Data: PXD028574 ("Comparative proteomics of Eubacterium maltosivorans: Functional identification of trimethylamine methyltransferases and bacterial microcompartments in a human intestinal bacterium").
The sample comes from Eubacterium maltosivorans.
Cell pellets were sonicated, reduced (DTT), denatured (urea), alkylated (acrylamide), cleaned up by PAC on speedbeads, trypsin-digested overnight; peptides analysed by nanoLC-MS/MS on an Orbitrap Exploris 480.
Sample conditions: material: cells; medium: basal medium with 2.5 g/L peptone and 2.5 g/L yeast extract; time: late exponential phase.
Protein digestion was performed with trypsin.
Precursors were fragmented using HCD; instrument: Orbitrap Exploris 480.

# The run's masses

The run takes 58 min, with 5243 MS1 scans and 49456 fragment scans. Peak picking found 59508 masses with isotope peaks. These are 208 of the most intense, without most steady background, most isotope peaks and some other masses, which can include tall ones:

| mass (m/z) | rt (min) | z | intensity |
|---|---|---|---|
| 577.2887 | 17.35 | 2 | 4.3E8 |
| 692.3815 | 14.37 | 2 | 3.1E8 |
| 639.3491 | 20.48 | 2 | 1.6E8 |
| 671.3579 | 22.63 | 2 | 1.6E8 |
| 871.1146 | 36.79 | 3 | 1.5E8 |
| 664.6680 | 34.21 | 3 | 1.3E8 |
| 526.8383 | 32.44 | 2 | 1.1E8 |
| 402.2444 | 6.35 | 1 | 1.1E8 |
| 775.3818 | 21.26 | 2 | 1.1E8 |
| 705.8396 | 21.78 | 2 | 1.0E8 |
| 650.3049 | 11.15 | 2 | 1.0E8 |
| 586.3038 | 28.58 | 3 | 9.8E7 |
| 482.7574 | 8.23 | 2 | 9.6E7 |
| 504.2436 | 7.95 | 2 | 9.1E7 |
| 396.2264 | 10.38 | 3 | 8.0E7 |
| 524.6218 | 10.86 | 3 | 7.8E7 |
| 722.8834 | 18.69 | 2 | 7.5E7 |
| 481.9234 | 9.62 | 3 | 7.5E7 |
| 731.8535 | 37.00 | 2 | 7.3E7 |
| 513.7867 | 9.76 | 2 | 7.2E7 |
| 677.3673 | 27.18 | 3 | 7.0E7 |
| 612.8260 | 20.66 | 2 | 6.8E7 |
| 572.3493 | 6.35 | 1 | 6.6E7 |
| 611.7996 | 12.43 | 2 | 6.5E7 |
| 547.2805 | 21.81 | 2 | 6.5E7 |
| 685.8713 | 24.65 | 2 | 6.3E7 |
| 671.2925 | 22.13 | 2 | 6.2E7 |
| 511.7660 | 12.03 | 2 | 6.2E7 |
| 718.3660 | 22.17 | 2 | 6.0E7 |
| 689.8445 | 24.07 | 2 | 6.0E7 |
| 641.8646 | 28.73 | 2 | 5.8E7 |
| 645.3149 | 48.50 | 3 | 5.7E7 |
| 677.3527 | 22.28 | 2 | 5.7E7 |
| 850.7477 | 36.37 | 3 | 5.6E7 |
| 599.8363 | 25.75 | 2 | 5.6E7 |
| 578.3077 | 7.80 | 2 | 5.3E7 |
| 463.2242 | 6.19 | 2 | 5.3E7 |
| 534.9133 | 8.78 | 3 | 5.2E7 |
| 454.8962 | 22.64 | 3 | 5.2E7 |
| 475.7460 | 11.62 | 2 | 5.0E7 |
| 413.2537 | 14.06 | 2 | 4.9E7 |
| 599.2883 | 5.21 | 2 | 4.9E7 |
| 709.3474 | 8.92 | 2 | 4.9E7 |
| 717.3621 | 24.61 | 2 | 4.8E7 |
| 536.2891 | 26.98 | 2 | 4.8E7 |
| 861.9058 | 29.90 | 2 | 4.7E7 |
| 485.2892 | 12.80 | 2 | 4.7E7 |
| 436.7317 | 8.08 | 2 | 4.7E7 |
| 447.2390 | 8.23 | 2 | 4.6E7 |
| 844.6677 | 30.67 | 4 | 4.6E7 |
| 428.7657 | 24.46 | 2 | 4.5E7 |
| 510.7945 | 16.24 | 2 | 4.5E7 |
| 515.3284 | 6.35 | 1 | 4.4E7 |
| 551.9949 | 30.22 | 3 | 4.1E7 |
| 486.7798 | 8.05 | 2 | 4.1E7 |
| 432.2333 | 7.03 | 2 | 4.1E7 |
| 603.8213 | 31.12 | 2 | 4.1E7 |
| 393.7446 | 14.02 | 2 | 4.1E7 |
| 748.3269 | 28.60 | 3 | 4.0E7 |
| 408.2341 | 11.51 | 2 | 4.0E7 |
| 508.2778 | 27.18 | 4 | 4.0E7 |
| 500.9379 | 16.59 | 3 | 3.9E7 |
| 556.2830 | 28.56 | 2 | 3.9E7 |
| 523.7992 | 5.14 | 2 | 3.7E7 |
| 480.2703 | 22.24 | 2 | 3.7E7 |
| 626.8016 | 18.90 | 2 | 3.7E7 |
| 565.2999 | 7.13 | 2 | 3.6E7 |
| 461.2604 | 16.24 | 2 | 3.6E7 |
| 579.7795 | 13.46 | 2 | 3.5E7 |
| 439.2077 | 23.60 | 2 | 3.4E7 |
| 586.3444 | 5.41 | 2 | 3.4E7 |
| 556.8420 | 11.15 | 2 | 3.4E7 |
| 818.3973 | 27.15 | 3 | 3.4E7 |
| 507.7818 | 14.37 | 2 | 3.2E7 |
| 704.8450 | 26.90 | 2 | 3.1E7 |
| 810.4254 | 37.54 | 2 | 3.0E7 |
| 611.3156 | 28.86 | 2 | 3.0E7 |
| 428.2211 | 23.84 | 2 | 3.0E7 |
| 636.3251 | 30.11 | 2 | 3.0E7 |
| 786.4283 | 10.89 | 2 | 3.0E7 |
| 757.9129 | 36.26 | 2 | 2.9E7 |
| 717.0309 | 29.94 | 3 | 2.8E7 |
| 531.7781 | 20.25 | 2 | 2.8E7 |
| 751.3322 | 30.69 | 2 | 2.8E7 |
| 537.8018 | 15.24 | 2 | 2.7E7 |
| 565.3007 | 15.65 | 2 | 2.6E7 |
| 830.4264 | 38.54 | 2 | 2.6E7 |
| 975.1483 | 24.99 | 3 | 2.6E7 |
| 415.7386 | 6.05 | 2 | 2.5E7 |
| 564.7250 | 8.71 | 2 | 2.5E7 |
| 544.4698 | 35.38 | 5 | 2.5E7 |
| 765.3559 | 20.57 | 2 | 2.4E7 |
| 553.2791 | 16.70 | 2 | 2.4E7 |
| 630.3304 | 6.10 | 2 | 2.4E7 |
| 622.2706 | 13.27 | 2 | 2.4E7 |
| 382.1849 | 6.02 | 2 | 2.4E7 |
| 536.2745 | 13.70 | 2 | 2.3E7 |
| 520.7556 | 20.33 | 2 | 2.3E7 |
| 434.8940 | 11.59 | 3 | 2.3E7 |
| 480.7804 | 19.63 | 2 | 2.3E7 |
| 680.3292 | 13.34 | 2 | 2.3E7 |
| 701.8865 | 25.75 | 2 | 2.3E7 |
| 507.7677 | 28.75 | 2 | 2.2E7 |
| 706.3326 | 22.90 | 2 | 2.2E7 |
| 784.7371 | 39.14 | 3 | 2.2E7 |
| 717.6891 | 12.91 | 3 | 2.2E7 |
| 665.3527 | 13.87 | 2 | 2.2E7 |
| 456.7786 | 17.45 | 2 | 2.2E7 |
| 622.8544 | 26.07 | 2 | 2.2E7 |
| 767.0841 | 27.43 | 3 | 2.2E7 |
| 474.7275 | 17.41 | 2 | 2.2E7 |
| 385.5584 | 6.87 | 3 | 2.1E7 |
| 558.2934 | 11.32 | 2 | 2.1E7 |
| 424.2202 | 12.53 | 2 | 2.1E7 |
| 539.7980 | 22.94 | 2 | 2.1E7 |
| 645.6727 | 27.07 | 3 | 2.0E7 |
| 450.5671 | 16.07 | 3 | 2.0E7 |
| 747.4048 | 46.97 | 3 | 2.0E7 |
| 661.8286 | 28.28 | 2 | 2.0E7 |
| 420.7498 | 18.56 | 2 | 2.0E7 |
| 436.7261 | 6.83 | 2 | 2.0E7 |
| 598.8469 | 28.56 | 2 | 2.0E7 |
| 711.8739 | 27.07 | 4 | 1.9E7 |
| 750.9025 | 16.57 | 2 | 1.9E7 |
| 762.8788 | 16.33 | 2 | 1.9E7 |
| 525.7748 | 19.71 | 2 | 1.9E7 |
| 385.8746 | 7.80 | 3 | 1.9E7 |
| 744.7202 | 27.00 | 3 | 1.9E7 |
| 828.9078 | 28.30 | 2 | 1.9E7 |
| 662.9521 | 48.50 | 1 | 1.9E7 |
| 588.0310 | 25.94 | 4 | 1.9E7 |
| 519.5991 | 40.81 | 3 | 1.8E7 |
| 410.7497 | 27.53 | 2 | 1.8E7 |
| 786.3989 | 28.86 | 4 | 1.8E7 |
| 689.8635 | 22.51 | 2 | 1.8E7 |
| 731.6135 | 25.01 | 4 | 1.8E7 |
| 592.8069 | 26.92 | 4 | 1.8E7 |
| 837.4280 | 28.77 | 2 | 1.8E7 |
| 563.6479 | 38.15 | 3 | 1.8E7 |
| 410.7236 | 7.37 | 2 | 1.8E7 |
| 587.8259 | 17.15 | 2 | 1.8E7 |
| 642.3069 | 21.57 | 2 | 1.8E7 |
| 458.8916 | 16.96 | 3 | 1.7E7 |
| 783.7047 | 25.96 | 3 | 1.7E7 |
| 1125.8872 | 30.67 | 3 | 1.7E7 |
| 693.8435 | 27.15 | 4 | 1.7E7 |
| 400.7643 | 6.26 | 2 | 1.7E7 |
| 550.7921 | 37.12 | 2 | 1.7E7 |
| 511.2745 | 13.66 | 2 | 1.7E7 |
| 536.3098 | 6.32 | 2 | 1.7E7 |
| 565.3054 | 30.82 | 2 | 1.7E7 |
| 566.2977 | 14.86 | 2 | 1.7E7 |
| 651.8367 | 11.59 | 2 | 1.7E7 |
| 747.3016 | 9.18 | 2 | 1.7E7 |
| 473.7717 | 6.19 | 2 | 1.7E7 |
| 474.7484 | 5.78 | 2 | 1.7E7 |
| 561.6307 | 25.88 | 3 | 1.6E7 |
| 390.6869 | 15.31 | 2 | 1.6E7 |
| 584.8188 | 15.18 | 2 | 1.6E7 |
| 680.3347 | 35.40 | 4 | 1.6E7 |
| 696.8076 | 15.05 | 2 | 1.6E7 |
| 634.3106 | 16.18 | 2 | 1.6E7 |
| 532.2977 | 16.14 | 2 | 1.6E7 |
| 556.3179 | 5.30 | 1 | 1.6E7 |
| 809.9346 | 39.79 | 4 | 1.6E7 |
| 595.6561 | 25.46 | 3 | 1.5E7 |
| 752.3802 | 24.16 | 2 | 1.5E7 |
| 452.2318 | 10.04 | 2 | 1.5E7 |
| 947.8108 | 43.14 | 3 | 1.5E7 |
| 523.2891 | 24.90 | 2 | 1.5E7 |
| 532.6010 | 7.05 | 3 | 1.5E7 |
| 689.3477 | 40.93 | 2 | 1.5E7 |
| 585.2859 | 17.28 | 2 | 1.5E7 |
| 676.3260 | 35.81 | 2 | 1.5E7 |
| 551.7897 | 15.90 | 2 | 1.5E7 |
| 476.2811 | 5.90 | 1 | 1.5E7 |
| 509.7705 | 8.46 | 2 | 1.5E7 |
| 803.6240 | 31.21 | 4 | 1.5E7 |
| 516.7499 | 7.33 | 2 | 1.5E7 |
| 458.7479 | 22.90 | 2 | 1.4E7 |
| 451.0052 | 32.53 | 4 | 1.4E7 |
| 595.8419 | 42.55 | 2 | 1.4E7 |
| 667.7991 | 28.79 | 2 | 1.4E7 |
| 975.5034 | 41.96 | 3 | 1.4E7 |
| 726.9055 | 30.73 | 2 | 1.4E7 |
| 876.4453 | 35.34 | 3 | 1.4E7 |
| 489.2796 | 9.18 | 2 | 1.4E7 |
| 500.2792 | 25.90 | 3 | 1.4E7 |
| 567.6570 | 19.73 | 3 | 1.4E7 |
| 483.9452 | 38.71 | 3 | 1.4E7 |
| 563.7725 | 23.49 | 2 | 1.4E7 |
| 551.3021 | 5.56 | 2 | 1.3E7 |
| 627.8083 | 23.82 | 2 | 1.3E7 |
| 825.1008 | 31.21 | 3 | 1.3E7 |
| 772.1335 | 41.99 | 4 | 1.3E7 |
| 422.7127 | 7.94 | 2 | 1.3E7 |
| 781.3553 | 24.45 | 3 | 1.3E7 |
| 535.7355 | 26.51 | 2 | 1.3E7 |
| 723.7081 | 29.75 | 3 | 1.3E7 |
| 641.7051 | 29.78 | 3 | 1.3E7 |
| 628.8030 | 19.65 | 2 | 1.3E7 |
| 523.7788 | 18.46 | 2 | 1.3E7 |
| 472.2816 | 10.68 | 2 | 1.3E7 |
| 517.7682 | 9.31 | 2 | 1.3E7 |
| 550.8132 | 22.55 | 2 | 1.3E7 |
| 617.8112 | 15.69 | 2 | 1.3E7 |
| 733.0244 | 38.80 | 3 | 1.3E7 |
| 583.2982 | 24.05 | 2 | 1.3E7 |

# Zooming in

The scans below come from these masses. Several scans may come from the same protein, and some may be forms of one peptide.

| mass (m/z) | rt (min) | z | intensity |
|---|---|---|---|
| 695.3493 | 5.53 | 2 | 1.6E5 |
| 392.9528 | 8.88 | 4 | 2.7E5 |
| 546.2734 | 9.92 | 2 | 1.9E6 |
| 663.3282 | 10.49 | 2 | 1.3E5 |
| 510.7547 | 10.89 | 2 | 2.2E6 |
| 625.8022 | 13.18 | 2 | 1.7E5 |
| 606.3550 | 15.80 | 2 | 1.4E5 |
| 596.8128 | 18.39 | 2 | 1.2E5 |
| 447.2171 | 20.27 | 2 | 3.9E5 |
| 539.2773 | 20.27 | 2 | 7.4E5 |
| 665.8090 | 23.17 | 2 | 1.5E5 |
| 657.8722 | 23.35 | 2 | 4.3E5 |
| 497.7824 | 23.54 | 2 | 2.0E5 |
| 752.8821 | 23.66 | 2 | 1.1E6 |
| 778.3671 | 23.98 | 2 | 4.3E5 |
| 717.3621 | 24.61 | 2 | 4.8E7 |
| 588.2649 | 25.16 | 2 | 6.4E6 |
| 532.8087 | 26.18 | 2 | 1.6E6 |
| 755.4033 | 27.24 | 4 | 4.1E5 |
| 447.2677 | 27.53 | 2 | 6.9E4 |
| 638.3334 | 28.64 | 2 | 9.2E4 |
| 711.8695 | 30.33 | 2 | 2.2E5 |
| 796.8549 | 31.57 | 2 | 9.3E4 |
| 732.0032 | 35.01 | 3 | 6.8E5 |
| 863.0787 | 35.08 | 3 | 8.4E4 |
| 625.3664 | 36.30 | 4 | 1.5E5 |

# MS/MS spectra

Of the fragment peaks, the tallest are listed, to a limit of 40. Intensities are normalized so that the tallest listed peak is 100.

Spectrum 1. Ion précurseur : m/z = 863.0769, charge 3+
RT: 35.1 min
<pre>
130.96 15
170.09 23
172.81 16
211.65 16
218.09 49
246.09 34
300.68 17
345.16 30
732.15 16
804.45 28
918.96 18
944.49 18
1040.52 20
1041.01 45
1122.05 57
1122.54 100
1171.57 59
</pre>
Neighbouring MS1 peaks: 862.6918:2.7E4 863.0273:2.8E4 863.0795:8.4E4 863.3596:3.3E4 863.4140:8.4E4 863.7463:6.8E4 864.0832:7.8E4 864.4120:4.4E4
ID: NMVYNEYLERQDEVMTGIINR 0.90
Interpreted peaks: 218.09 is a2, 246.09 is b2, 345.16 is b3, 804.45 is y7, 918.96 is y15^2, 1040.52 is y17^2, 1041.01 is y17^2+i, 1122.05 is y18^2, 1171.57 is y19^2

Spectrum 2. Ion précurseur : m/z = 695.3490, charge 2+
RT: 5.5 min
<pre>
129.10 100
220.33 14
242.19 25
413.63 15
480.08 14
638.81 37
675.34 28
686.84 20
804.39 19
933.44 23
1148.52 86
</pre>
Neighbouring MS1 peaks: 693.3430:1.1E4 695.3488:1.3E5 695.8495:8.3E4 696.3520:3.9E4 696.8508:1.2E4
ID: LKSQEESEINGR 0.90
Interpreted peaks: 242.19 is b2, 638.81 is y11^2, 675.34 is y6, 686.84 is parent-NH3^2, 804.39 is y7, 933.44 is y8, 1148.52 is y10

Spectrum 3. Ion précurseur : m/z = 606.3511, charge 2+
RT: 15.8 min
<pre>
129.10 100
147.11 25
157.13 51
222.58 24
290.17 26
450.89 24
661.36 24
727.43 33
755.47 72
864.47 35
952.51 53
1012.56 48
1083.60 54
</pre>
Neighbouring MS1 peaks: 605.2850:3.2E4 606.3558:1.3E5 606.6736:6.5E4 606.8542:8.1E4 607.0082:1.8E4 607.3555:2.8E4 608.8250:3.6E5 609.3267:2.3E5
ID: KAAADPDVLAIK 0.90
Interpreted peaks: 129.10 is y1-H2O, 147.11 is y1, 755.47 is y7, 952.51 is b10, 1012.56 is y10, 1083.60 is y11

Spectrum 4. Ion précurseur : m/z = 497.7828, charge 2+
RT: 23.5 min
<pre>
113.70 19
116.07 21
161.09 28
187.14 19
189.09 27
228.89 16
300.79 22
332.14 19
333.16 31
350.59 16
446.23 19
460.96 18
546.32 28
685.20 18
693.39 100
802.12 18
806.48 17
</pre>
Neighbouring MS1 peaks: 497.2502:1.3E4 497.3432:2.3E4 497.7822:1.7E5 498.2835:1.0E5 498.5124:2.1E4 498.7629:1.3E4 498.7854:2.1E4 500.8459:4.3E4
ID: STIFNAITK 0.90
Interpreted peaks: 161.09 is a2, 189.09 is b2, 333.16 is int. FNA, 546.32 is y5, 693.39 is y6, 806.48 is y7

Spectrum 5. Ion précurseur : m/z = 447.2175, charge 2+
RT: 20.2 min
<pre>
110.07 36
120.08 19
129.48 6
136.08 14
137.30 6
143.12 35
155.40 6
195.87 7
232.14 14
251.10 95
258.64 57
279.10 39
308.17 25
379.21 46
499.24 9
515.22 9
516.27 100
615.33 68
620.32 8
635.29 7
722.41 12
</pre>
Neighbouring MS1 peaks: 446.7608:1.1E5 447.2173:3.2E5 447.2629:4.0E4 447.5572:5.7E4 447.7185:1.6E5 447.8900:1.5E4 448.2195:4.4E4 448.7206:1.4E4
ID: DYVHFGR 0.95
Interpreted peaks: 110.07 is immonium H, 120.08 is immonium F, 136.08 is immonium Y, 232.14 is y2, 251.10 is a2, 258.64 is y4^2, 279.10 is b2, 308.17 is y5^2, 379.21 is y3, 499.24 is y4-NH3, 515.22 is b4, 516.27 is y4, 615.33 is y5

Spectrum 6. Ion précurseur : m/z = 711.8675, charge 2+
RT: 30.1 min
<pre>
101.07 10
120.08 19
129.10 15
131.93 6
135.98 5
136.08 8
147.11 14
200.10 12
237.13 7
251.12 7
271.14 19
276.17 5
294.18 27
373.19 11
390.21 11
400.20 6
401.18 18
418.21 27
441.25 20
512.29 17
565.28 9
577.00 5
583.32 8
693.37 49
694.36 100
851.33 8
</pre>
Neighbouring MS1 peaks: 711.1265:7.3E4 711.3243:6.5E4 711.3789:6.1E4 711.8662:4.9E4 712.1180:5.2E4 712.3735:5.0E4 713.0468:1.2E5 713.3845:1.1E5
ID: no confident match

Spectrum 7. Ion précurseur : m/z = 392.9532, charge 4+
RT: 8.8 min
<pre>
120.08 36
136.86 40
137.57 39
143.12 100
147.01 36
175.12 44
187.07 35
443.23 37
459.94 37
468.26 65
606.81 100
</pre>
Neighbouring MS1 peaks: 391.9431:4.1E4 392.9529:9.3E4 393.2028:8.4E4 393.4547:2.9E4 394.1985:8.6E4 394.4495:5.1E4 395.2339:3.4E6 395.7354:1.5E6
ID: AVADNYHRPADIAR 0.90
Interpreted peaks: 143.12 is a2, 175.12 is y1, 187.07 is int. AD, 443.23 is y11^3, 468.26 is y8^2, 606.81 is y10^2

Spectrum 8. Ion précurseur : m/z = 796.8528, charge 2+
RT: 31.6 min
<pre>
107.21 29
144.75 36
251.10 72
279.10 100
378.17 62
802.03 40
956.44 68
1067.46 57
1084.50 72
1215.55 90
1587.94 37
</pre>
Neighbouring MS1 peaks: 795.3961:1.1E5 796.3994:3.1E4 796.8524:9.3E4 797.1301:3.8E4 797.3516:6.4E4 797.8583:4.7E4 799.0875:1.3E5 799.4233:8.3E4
ID: DYVMQDGDVTFFR 0.90
Interpreted peaks: 251.10 is a2, 279.10 is b2, 378.17 is b3, 956.44 is y8, 1067.46 is y9-NH3, 1084.50 is y9, 1215.55 is y10

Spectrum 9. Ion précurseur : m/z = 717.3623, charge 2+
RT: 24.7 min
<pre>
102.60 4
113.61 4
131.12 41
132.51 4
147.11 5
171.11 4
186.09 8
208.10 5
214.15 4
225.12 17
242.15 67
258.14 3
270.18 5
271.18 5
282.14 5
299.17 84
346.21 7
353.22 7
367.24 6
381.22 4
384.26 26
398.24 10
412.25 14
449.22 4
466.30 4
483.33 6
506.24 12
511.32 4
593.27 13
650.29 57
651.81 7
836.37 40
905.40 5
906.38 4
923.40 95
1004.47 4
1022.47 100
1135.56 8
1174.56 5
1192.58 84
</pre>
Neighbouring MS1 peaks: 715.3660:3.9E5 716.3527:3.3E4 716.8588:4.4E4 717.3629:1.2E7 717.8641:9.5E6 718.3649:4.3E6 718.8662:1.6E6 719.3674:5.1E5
ID: LQGIVSWGSGCAQK 0.99
Interpreted peaks: 147.11 is y1, 171.11 is int. GI, 186.09 is int. QG, 214.15 is a2, 225.12 is b2-NH3, 242.15 is b2, 258.14 is y2-NH3, 270.18 is int. GIV, 271.18 is a3, 282.14 is b3-NH3, 299.17 is b3, 346.21 is y3, 384.26 is a4, 398.24 is int. QGIV, 412.25 is b4, 449.22 is y4, 483.33 is a5, 506.24 is y5, 511.32 is b5, 593.27 is y6, 650.29 is y7, 651.81 is y13-H2O^2, 836.37 is y8, 906.38 is y9-NH3, 923.40 is y9, 1004.47 is y10-H2O, 1022.47 is y10, 1135.56 is y11, 1174.56 is y12-H2O, 1192.58 is y12

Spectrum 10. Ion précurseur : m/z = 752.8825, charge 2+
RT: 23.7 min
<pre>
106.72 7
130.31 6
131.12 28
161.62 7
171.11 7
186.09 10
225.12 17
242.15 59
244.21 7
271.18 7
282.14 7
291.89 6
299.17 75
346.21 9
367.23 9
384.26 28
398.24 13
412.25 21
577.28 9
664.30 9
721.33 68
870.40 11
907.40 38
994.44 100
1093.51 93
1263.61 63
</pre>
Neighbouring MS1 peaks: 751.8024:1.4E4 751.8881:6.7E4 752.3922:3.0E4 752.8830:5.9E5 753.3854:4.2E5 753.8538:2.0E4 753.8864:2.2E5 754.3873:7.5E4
Relative to scan 9, the neutral mass is about 71.04 Da heavier. Recurring here: that scan's b2, b3, b4 and y3. Moved by the same mass: scan 9's y5 to 577.28, y6 to 664.30, y7 to 721.33, y8 to 907.40, y9 to 994.44.
ID: LQGIVSWGSGC(+71.04)AQK 0.70; or anything else 0.30
Interpreted peaks: 186.09 is int. QG, 225.12 is b2-NH3, 242.15 is b2, 271.18 is a3, 282.14 is b3-NH3, 299.17 is b3, 346.21 is y3, 384.26 is a4, 398.24 is int. QGIV, 412.25 is b4, 577.28 is y5, 664.30 is y6, 721.33 is y7, 907.40 is y8, 994.44 is y9, 1093.51 is y10, 1263.61 is y12

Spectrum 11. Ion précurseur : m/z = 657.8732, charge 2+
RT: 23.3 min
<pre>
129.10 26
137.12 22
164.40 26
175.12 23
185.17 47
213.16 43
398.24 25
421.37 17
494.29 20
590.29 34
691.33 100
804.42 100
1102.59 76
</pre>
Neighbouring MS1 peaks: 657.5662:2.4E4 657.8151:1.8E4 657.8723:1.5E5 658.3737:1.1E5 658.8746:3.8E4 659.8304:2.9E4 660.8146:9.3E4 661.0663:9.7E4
ID: LVANLITTAGADR 0.99
Interpreted peaks: 175.12 is y1, 185.17 is a2, 213.16 is b2, 398.24 is b4, 494.29 is b5-NH3, 590.29 is y6, 691.33 is y7, 804.42 is y8, 1102.59 is y11

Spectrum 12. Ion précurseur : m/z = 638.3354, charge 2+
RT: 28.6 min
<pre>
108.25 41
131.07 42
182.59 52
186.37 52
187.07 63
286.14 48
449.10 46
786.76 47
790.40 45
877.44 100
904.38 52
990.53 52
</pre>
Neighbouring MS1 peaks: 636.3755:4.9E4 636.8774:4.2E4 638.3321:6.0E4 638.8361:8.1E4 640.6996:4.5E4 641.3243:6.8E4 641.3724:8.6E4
ID: DAVISAVDACALK 0.90
Interpreted peaks: 187.07 is b2, 286.14 is b3, 790.40 is y8, 877.44 is y9, 990.53 is y10

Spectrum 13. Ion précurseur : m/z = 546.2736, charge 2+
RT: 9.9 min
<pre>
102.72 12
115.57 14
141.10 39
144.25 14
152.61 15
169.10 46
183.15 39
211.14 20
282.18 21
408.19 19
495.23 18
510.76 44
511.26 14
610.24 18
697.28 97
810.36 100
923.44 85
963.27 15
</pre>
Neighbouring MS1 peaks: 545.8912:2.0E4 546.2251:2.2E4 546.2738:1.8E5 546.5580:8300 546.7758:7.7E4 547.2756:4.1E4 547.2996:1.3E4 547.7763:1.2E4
ID: APILSDSSC(+71.04)K 0.75; or anything else 0.25
Interpreted peaks: 141.10 is a2, 169.10 is b2, 183.15 is int. PI-CO, 211.14 is int. PI, 282.18 is b3, 408.19 is y3, 495.23 is y4, 510.76 is y9^2, 610.24 is y5, 697.28 is y6, 810.36 is y7, 923.44 is y8

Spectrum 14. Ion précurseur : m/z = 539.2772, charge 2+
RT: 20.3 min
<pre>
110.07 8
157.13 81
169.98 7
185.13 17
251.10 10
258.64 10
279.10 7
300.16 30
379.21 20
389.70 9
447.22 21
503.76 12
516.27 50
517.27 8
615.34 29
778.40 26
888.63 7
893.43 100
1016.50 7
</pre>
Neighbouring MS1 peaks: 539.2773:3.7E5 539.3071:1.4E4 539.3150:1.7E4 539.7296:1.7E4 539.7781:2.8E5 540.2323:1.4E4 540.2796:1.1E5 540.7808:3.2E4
Against scan 5, the neutral mass is about 184.12 Da heavier. The two peak together, so the shorter may have broken off the longer in the ion source. Recurring here: that scan's y3, y4, y4^2 and y5.
ID: AIDYVHFGR 0.99
Interpreted peaks: 110.07 is immonium H, 157.13 is a2, 185.13 is b2, 258.64 is y4^2, 279.10 is int. DY, 300.16 is b3, 379.21 is y3, 389.70 is y6^2, 447.22 is y7^2, 503.76 is y8^2, 516.27 is y4, 615.34 is y5, 778.40 is y6, 893.43 is y7

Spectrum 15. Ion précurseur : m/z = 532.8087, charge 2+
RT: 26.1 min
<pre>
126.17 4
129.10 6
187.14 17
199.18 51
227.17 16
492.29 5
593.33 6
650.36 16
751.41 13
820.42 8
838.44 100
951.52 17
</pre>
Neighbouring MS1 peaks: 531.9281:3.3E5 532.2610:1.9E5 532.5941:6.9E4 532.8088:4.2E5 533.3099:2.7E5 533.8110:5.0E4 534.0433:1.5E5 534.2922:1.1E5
ID: ILSTGTLFGR 0.99
Interpreted peaks: 199.18 is a2, 227.17 is b2, 492.29 is y4, 650.36 is y6, 751.41 is y7, 820.42 is y8-H2O, 838.44 is y8, 951.52 is y9

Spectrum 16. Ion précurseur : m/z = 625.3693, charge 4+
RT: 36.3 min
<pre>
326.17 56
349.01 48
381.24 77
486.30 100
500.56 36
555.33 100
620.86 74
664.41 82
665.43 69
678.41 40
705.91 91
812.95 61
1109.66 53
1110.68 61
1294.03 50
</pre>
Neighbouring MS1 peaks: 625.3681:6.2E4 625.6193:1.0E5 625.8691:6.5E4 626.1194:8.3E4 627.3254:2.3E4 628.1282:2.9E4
ID: KAHITLPIDVGIMPVLAKDPTIR 0.90
Interpreted peaks: 326.17 is int. PID, 381.24 is b7^2, 486.30 is y4, 555.33 is y10^2, 620.86 is y11^2, 664.41 is b6, 705.91 is y13^2, 812.95 is y15^2, 1109.66 is y10

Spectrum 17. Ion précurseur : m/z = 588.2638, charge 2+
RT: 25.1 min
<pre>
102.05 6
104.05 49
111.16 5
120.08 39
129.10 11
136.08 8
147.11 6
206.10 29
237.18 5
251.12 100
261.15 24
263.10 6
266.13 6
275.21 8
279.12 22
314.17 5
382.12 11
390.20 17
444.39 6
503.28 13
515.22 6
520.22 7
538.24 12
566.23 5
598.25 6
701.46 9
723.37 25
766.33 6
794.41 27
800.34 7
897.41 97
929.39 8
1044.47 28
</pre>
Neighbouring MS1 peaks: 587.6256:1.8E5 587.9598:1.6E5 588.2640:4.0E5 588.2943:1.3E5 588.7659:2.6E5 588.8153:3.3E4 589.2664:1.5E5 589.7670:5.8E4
ID: MFCAGYLEGGK 0.99
Interpreted peaks: 102.05 is immonium E, 104.05 is immonium M, 120.08 is immonium F, 129.10 is y1-H2O, 136.08 is immonium Y, 147.11 is y1, 251.12 is a2, 261.15 is y3, 279.12 is b2, 382.12 is b3, 390.20 is y4, 503.28 is y5, 723.37 is y7, 794.41 is y8, 897.41 is y9, 1044.47 is y10

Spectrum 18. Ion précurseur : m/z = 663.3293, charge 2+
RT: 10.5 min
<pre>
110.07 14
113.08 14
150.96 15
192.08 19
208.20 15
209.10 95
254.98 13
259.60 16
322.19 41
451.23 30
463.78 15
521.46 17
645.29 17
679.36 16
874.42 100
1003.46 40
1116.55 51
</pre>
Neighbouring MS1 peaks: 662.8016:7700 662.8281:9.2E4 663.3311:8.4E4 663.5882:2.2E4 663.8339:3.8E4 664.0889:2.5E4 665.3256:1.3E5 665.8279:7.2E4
ID: AHLEPEIDSASR via the M+1 peak 0.85; or anything else 0.15
Interpreted peaks: 110.07 is immonium H, 209.10 is b2, 322.19 is b3, 451.23 is b4, 874.42 is y8, 1003.46 is y9, 1116.55 is y10

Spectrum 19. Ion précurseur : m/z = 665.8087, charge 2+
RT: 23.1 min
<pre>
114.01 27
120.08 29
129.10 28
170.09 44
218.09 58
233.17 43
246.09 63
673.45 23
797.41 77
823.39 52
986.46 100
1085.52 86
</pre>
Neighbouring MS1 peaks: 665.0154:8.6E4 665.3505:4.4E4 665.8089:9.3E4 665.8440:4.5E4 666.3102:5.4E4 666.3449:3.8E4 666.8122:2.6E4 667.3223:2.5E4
ID: NMVYNEYLER 0.90
Interpreted peaks: 218.09 is a2, 246.09 is b2, 823.39 is y6, 986.46 is y7, 1085.52 is y8

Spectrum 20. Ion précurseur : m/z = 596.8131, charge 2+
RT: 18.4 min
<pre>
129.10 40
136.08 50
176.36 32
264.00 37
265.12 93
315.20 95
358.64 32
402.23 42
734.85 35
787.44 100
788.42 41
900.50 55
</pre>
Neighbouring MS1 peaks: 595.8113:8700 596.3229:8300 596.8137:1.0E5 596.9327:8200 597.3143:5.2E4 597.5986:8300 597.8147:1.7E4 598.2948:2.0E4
ID: EYLSNALSPAK 0.90
Interpreted peaks: 129.10 is y1-H2O, 136.08 is immonium Y, 265.12 is a2, 315.20 is y3, 402.23 is y4, 787.44 is y8, 900.50 is y9

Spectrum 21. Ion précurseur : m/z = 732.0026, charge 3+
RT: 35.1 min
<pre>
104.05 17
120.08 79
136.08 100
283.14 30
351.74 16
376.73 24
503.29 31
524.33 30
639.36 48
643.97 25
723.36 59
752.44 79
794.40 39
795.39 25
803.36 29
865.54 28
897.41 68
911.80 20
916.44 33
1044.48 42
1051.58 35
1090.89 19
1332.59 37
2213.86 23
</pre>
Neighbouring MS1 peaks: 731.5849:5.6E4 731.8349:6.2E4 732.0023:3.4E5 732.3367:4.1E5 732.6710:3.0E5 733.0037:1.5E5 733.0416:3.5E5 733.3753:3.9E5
Compared with scan 17, this peptide measures about 1018.47 Da heavier. Shared peaks include that scan's y5, y7, y8, y9 and y10.
ID: SAYPGQITSNMFCAGYLEGGK 0.90
Interpreted peaks: 104.05 is immonium M, 120.08 is immonium F, 136.08 is immonium Y, 283.14 is int. PGQ, 503.29 is y5, 723.36 is y7, 794.40 is y8, 897.41 is y9, 1044.48 is y10

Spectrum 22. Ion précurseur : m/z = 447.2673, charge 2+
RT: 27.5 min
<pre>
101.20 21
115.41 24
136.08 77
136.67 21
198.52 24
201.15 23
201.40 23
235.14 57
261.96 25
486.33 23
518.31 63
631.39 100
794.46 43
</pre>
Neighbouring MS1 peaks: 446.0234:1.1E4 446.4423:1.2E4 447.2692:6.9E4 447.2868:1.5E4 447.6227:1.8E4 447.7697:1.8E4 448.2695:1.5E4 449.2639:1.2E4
ID: VYLLMVR 0.98
Interpreted peaks: 136.08 is immonium Y, 235.14 is a2, 518.31 is y4, 631.39 is y5, 794.46 is y6

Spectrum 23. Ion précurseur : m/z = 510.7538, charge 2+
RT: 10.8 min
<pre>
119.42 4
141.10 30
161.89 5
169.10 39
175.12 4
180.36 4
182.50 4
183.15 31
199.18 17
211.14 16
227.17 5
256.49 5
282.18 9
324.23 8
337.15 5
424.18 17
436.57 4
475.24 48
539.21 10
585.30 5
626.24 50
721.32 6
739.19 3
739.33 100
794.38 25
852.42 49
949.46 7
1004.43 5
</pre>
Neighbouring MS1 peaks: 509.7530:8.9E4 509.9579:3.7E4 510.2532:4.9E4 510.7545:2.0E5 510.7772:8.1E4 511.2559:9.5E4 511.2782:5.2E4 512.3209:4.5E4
ID: APILSDSSCK 0.99
Interpreted peaks: 141.10 is a2, 169.10 is b2, 183.15 is int. PI-CO, 199.18 is int. IL-CO, 211.14 is int. PI, 227.17 is int. IL, 282.18 is b3, 324.23 is int. PIL, 337.15 is y3, 424.18 is y4, 475.24 is y9^2, 539.21 is y5, 626.24 is y6, 721.32 is y7-H2O, 739.33 is y7, 852.42 is y8, 949.46 is y9

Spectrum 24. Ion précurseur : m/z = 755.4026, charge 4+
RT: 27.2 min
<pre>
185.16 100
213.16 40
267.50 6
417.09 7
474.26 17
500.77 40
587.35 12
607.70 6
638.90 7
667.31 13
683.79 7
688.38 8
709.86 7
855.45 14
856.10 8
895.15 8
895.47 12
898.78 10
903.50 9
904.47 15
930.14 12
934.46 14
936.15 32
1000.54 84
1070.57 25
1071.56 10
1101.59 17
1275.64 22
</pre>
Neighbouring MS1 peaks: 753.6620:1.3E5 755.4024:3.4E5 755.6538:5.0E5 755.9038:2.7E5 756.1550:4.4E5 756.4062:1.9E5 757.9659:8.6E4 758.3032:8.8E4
ID: LVLETGEHPAVLKDQIC(+71.04)TPGGTTIEAVR 0.40; or anything else 0.60
Interpreted peaks: 185.16 is a2, 213.16 is b2, 474.26 is y4, 500.77 is y10^2, 587.35 is y5, 855.45 is y24^3, 903.50 is y9, 936.15 is y26^3, 1000.54 is y10, 1070.57 is y20^2, 1101.59 is y11, 1275.64 is y12

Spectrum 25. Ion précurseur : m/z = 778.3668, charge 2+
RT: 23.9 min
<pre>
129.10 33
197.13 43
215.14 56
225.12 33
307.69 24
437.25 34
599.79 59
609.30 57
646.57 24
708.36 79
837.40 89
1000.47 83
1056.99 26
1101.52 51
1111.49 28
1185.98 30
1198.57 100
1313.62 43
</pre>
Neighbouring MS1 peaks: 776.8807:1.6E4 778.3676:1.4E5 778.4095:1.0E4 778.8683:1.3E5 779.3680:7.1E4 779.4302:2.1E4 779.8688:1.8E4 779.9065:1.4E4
ID: EIDPTYEVGDVYR 0.99
Interpreted peaks: 215.14 is a2, 225.12 is b2-H2O, 437.25 is y3, 599.79 is y10^2, 609.30 is y5, 708.36 is y6, 837.40 is y7, 1000.47 is y8, 1101.52 is y9, 1198.57 is y10, 1313.62 is y11

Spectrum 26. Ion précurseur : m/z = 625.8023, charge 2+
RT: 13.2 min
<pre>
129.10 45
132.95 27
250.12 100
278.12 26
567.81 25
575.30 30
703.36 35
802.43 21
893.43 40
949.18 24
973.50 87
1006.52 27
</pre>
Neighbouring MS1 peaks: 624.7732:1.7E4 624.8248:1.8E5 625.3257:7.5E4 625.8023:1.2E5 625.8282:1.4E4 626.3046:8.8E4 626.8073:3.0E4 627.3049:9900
ID: NYGNVQDVDVK 0.90
Interpreted peaks: 129.10 is y1-H2O, 250.12 is a2, 278.12 is b2, 575.30 is y5, 703.36 is y6, 802.43 is y7, 973.50 is y9

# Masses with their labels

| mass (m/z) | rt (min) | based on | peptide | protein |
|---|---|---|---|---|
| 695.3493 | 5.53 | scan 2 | LKSQEESEINGR | pfkB |
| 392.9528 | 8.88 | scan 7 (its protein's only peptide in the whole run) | AVADNYHRPADIAR | ATP-binding protein (A0A4P9C3Z5) (rests on one peptide) |
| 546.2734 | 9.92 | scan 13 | APILSDSSC(+71.04)K (uncertain) | PRSS1 of Bos taurus, a contaminant, if the peptide is right |
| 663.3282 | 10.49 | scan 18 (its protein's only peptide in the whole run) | AHLEPEIDSASR via the M+1 peak | Class I SAM-dependent methyltransferase (A0A4P9C3S0) (rests on one peptide) |
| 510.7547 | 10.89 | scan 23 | APILSDSSCK | PRSS1 of Bos taurus, a contaminant |
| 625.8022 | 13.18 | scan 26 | NYGNVQDVDVK | nusA |
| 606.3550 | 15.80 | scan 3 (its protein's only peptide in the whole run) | KAAADPDVLAIK | ppk (rests on one peptide) |
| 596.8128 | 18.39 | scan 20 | EYLSNALSPAK | nusA |
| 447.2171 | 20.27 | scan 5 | DYVHFGR | prs |
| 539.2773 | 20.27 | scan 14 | AIDYVHFGR | prs |
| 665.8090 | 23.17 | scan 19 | NMVYNEYLER | nusA |
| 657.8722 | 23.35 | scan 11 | LVANLITTAGADR | prs |
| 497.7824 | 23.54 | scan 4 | STIFNAITK | ychF |
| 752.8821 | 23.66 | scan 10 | LQGIVSWGSGC(+71.04)AQK (uncertain) | PRSS1 of Bos taurus, a contaminant, if the peptide is right |
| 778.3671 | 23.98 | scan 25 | EIDPTYEVGDVYR | nusA |
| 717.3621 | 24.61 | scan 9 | LQGIVSWGSGCAQK | PRSS1 of Bos taurus, a contaminant |
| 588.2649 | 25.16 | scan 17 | MFCAGYLEGGK | PRSS1 of Bos taurus, a contaminant |
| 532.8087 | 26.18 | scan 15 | ILSTGTLFGR | prs |
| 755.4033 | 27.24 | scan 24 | LVLETGEHPAVLKDQIC(+71.04)TPGGTTIEAVR (only a guess) | proC, if the peptide is right |
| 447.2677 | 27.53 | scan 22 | VYLLMVR | nusA |
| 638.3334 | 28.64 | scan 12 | DAVISAVDACALK | proC |
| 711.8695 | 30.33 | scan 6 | no label | - |
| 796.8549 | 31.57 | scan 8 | DYVMQDGDVTFFR | ychF |
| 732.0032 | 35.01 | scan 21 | SAYPGQITSNMFCAGYLEGGK | PRSS1 of Bos taurus, a contaminant |
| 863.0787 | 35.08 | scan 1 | NMVYNEYLERQDEVMTGIINR | nusA |
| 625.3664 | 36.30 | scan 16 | KAHITLPIDVGIMPVLAKDPTIR | Methylenetetrahydrofolate reductase (A0A4P9C5J5) |

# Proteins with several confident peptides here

- Scans 1, 19, 20, 22, 25 and 26: 6 peptides of Transcription termination/antitermination protein NusA (nusA, A0A2A5TAB1). These scans cover residues 38-48, 82-94, 124-144, 180-186 and 281-291 of its 411 residues.
- Scans 4 and 8: 2 peptides of Ribosome-binding ATPase YchF (ychF, A0A4P9C659). These scans cover residues 14-22 and 346-358 of its 361 residues.
- Scans 5, 11, 14 and 15: 4 peptides of Ribose-phosphate pyrophosphokinase (prs, A0A4P9C7J1). These scans cover residues 115-127 and 290-308 of its 319 residues.
- Scans 9, 17, 21 and 23: 4 peptides of Serine protease 1 (PRSS1, P00760, Bos taurus), a common contaminant. These scans cover residues 163-193 and 210-223 of its 246 residues. Scans 10 and 13 may belong here too.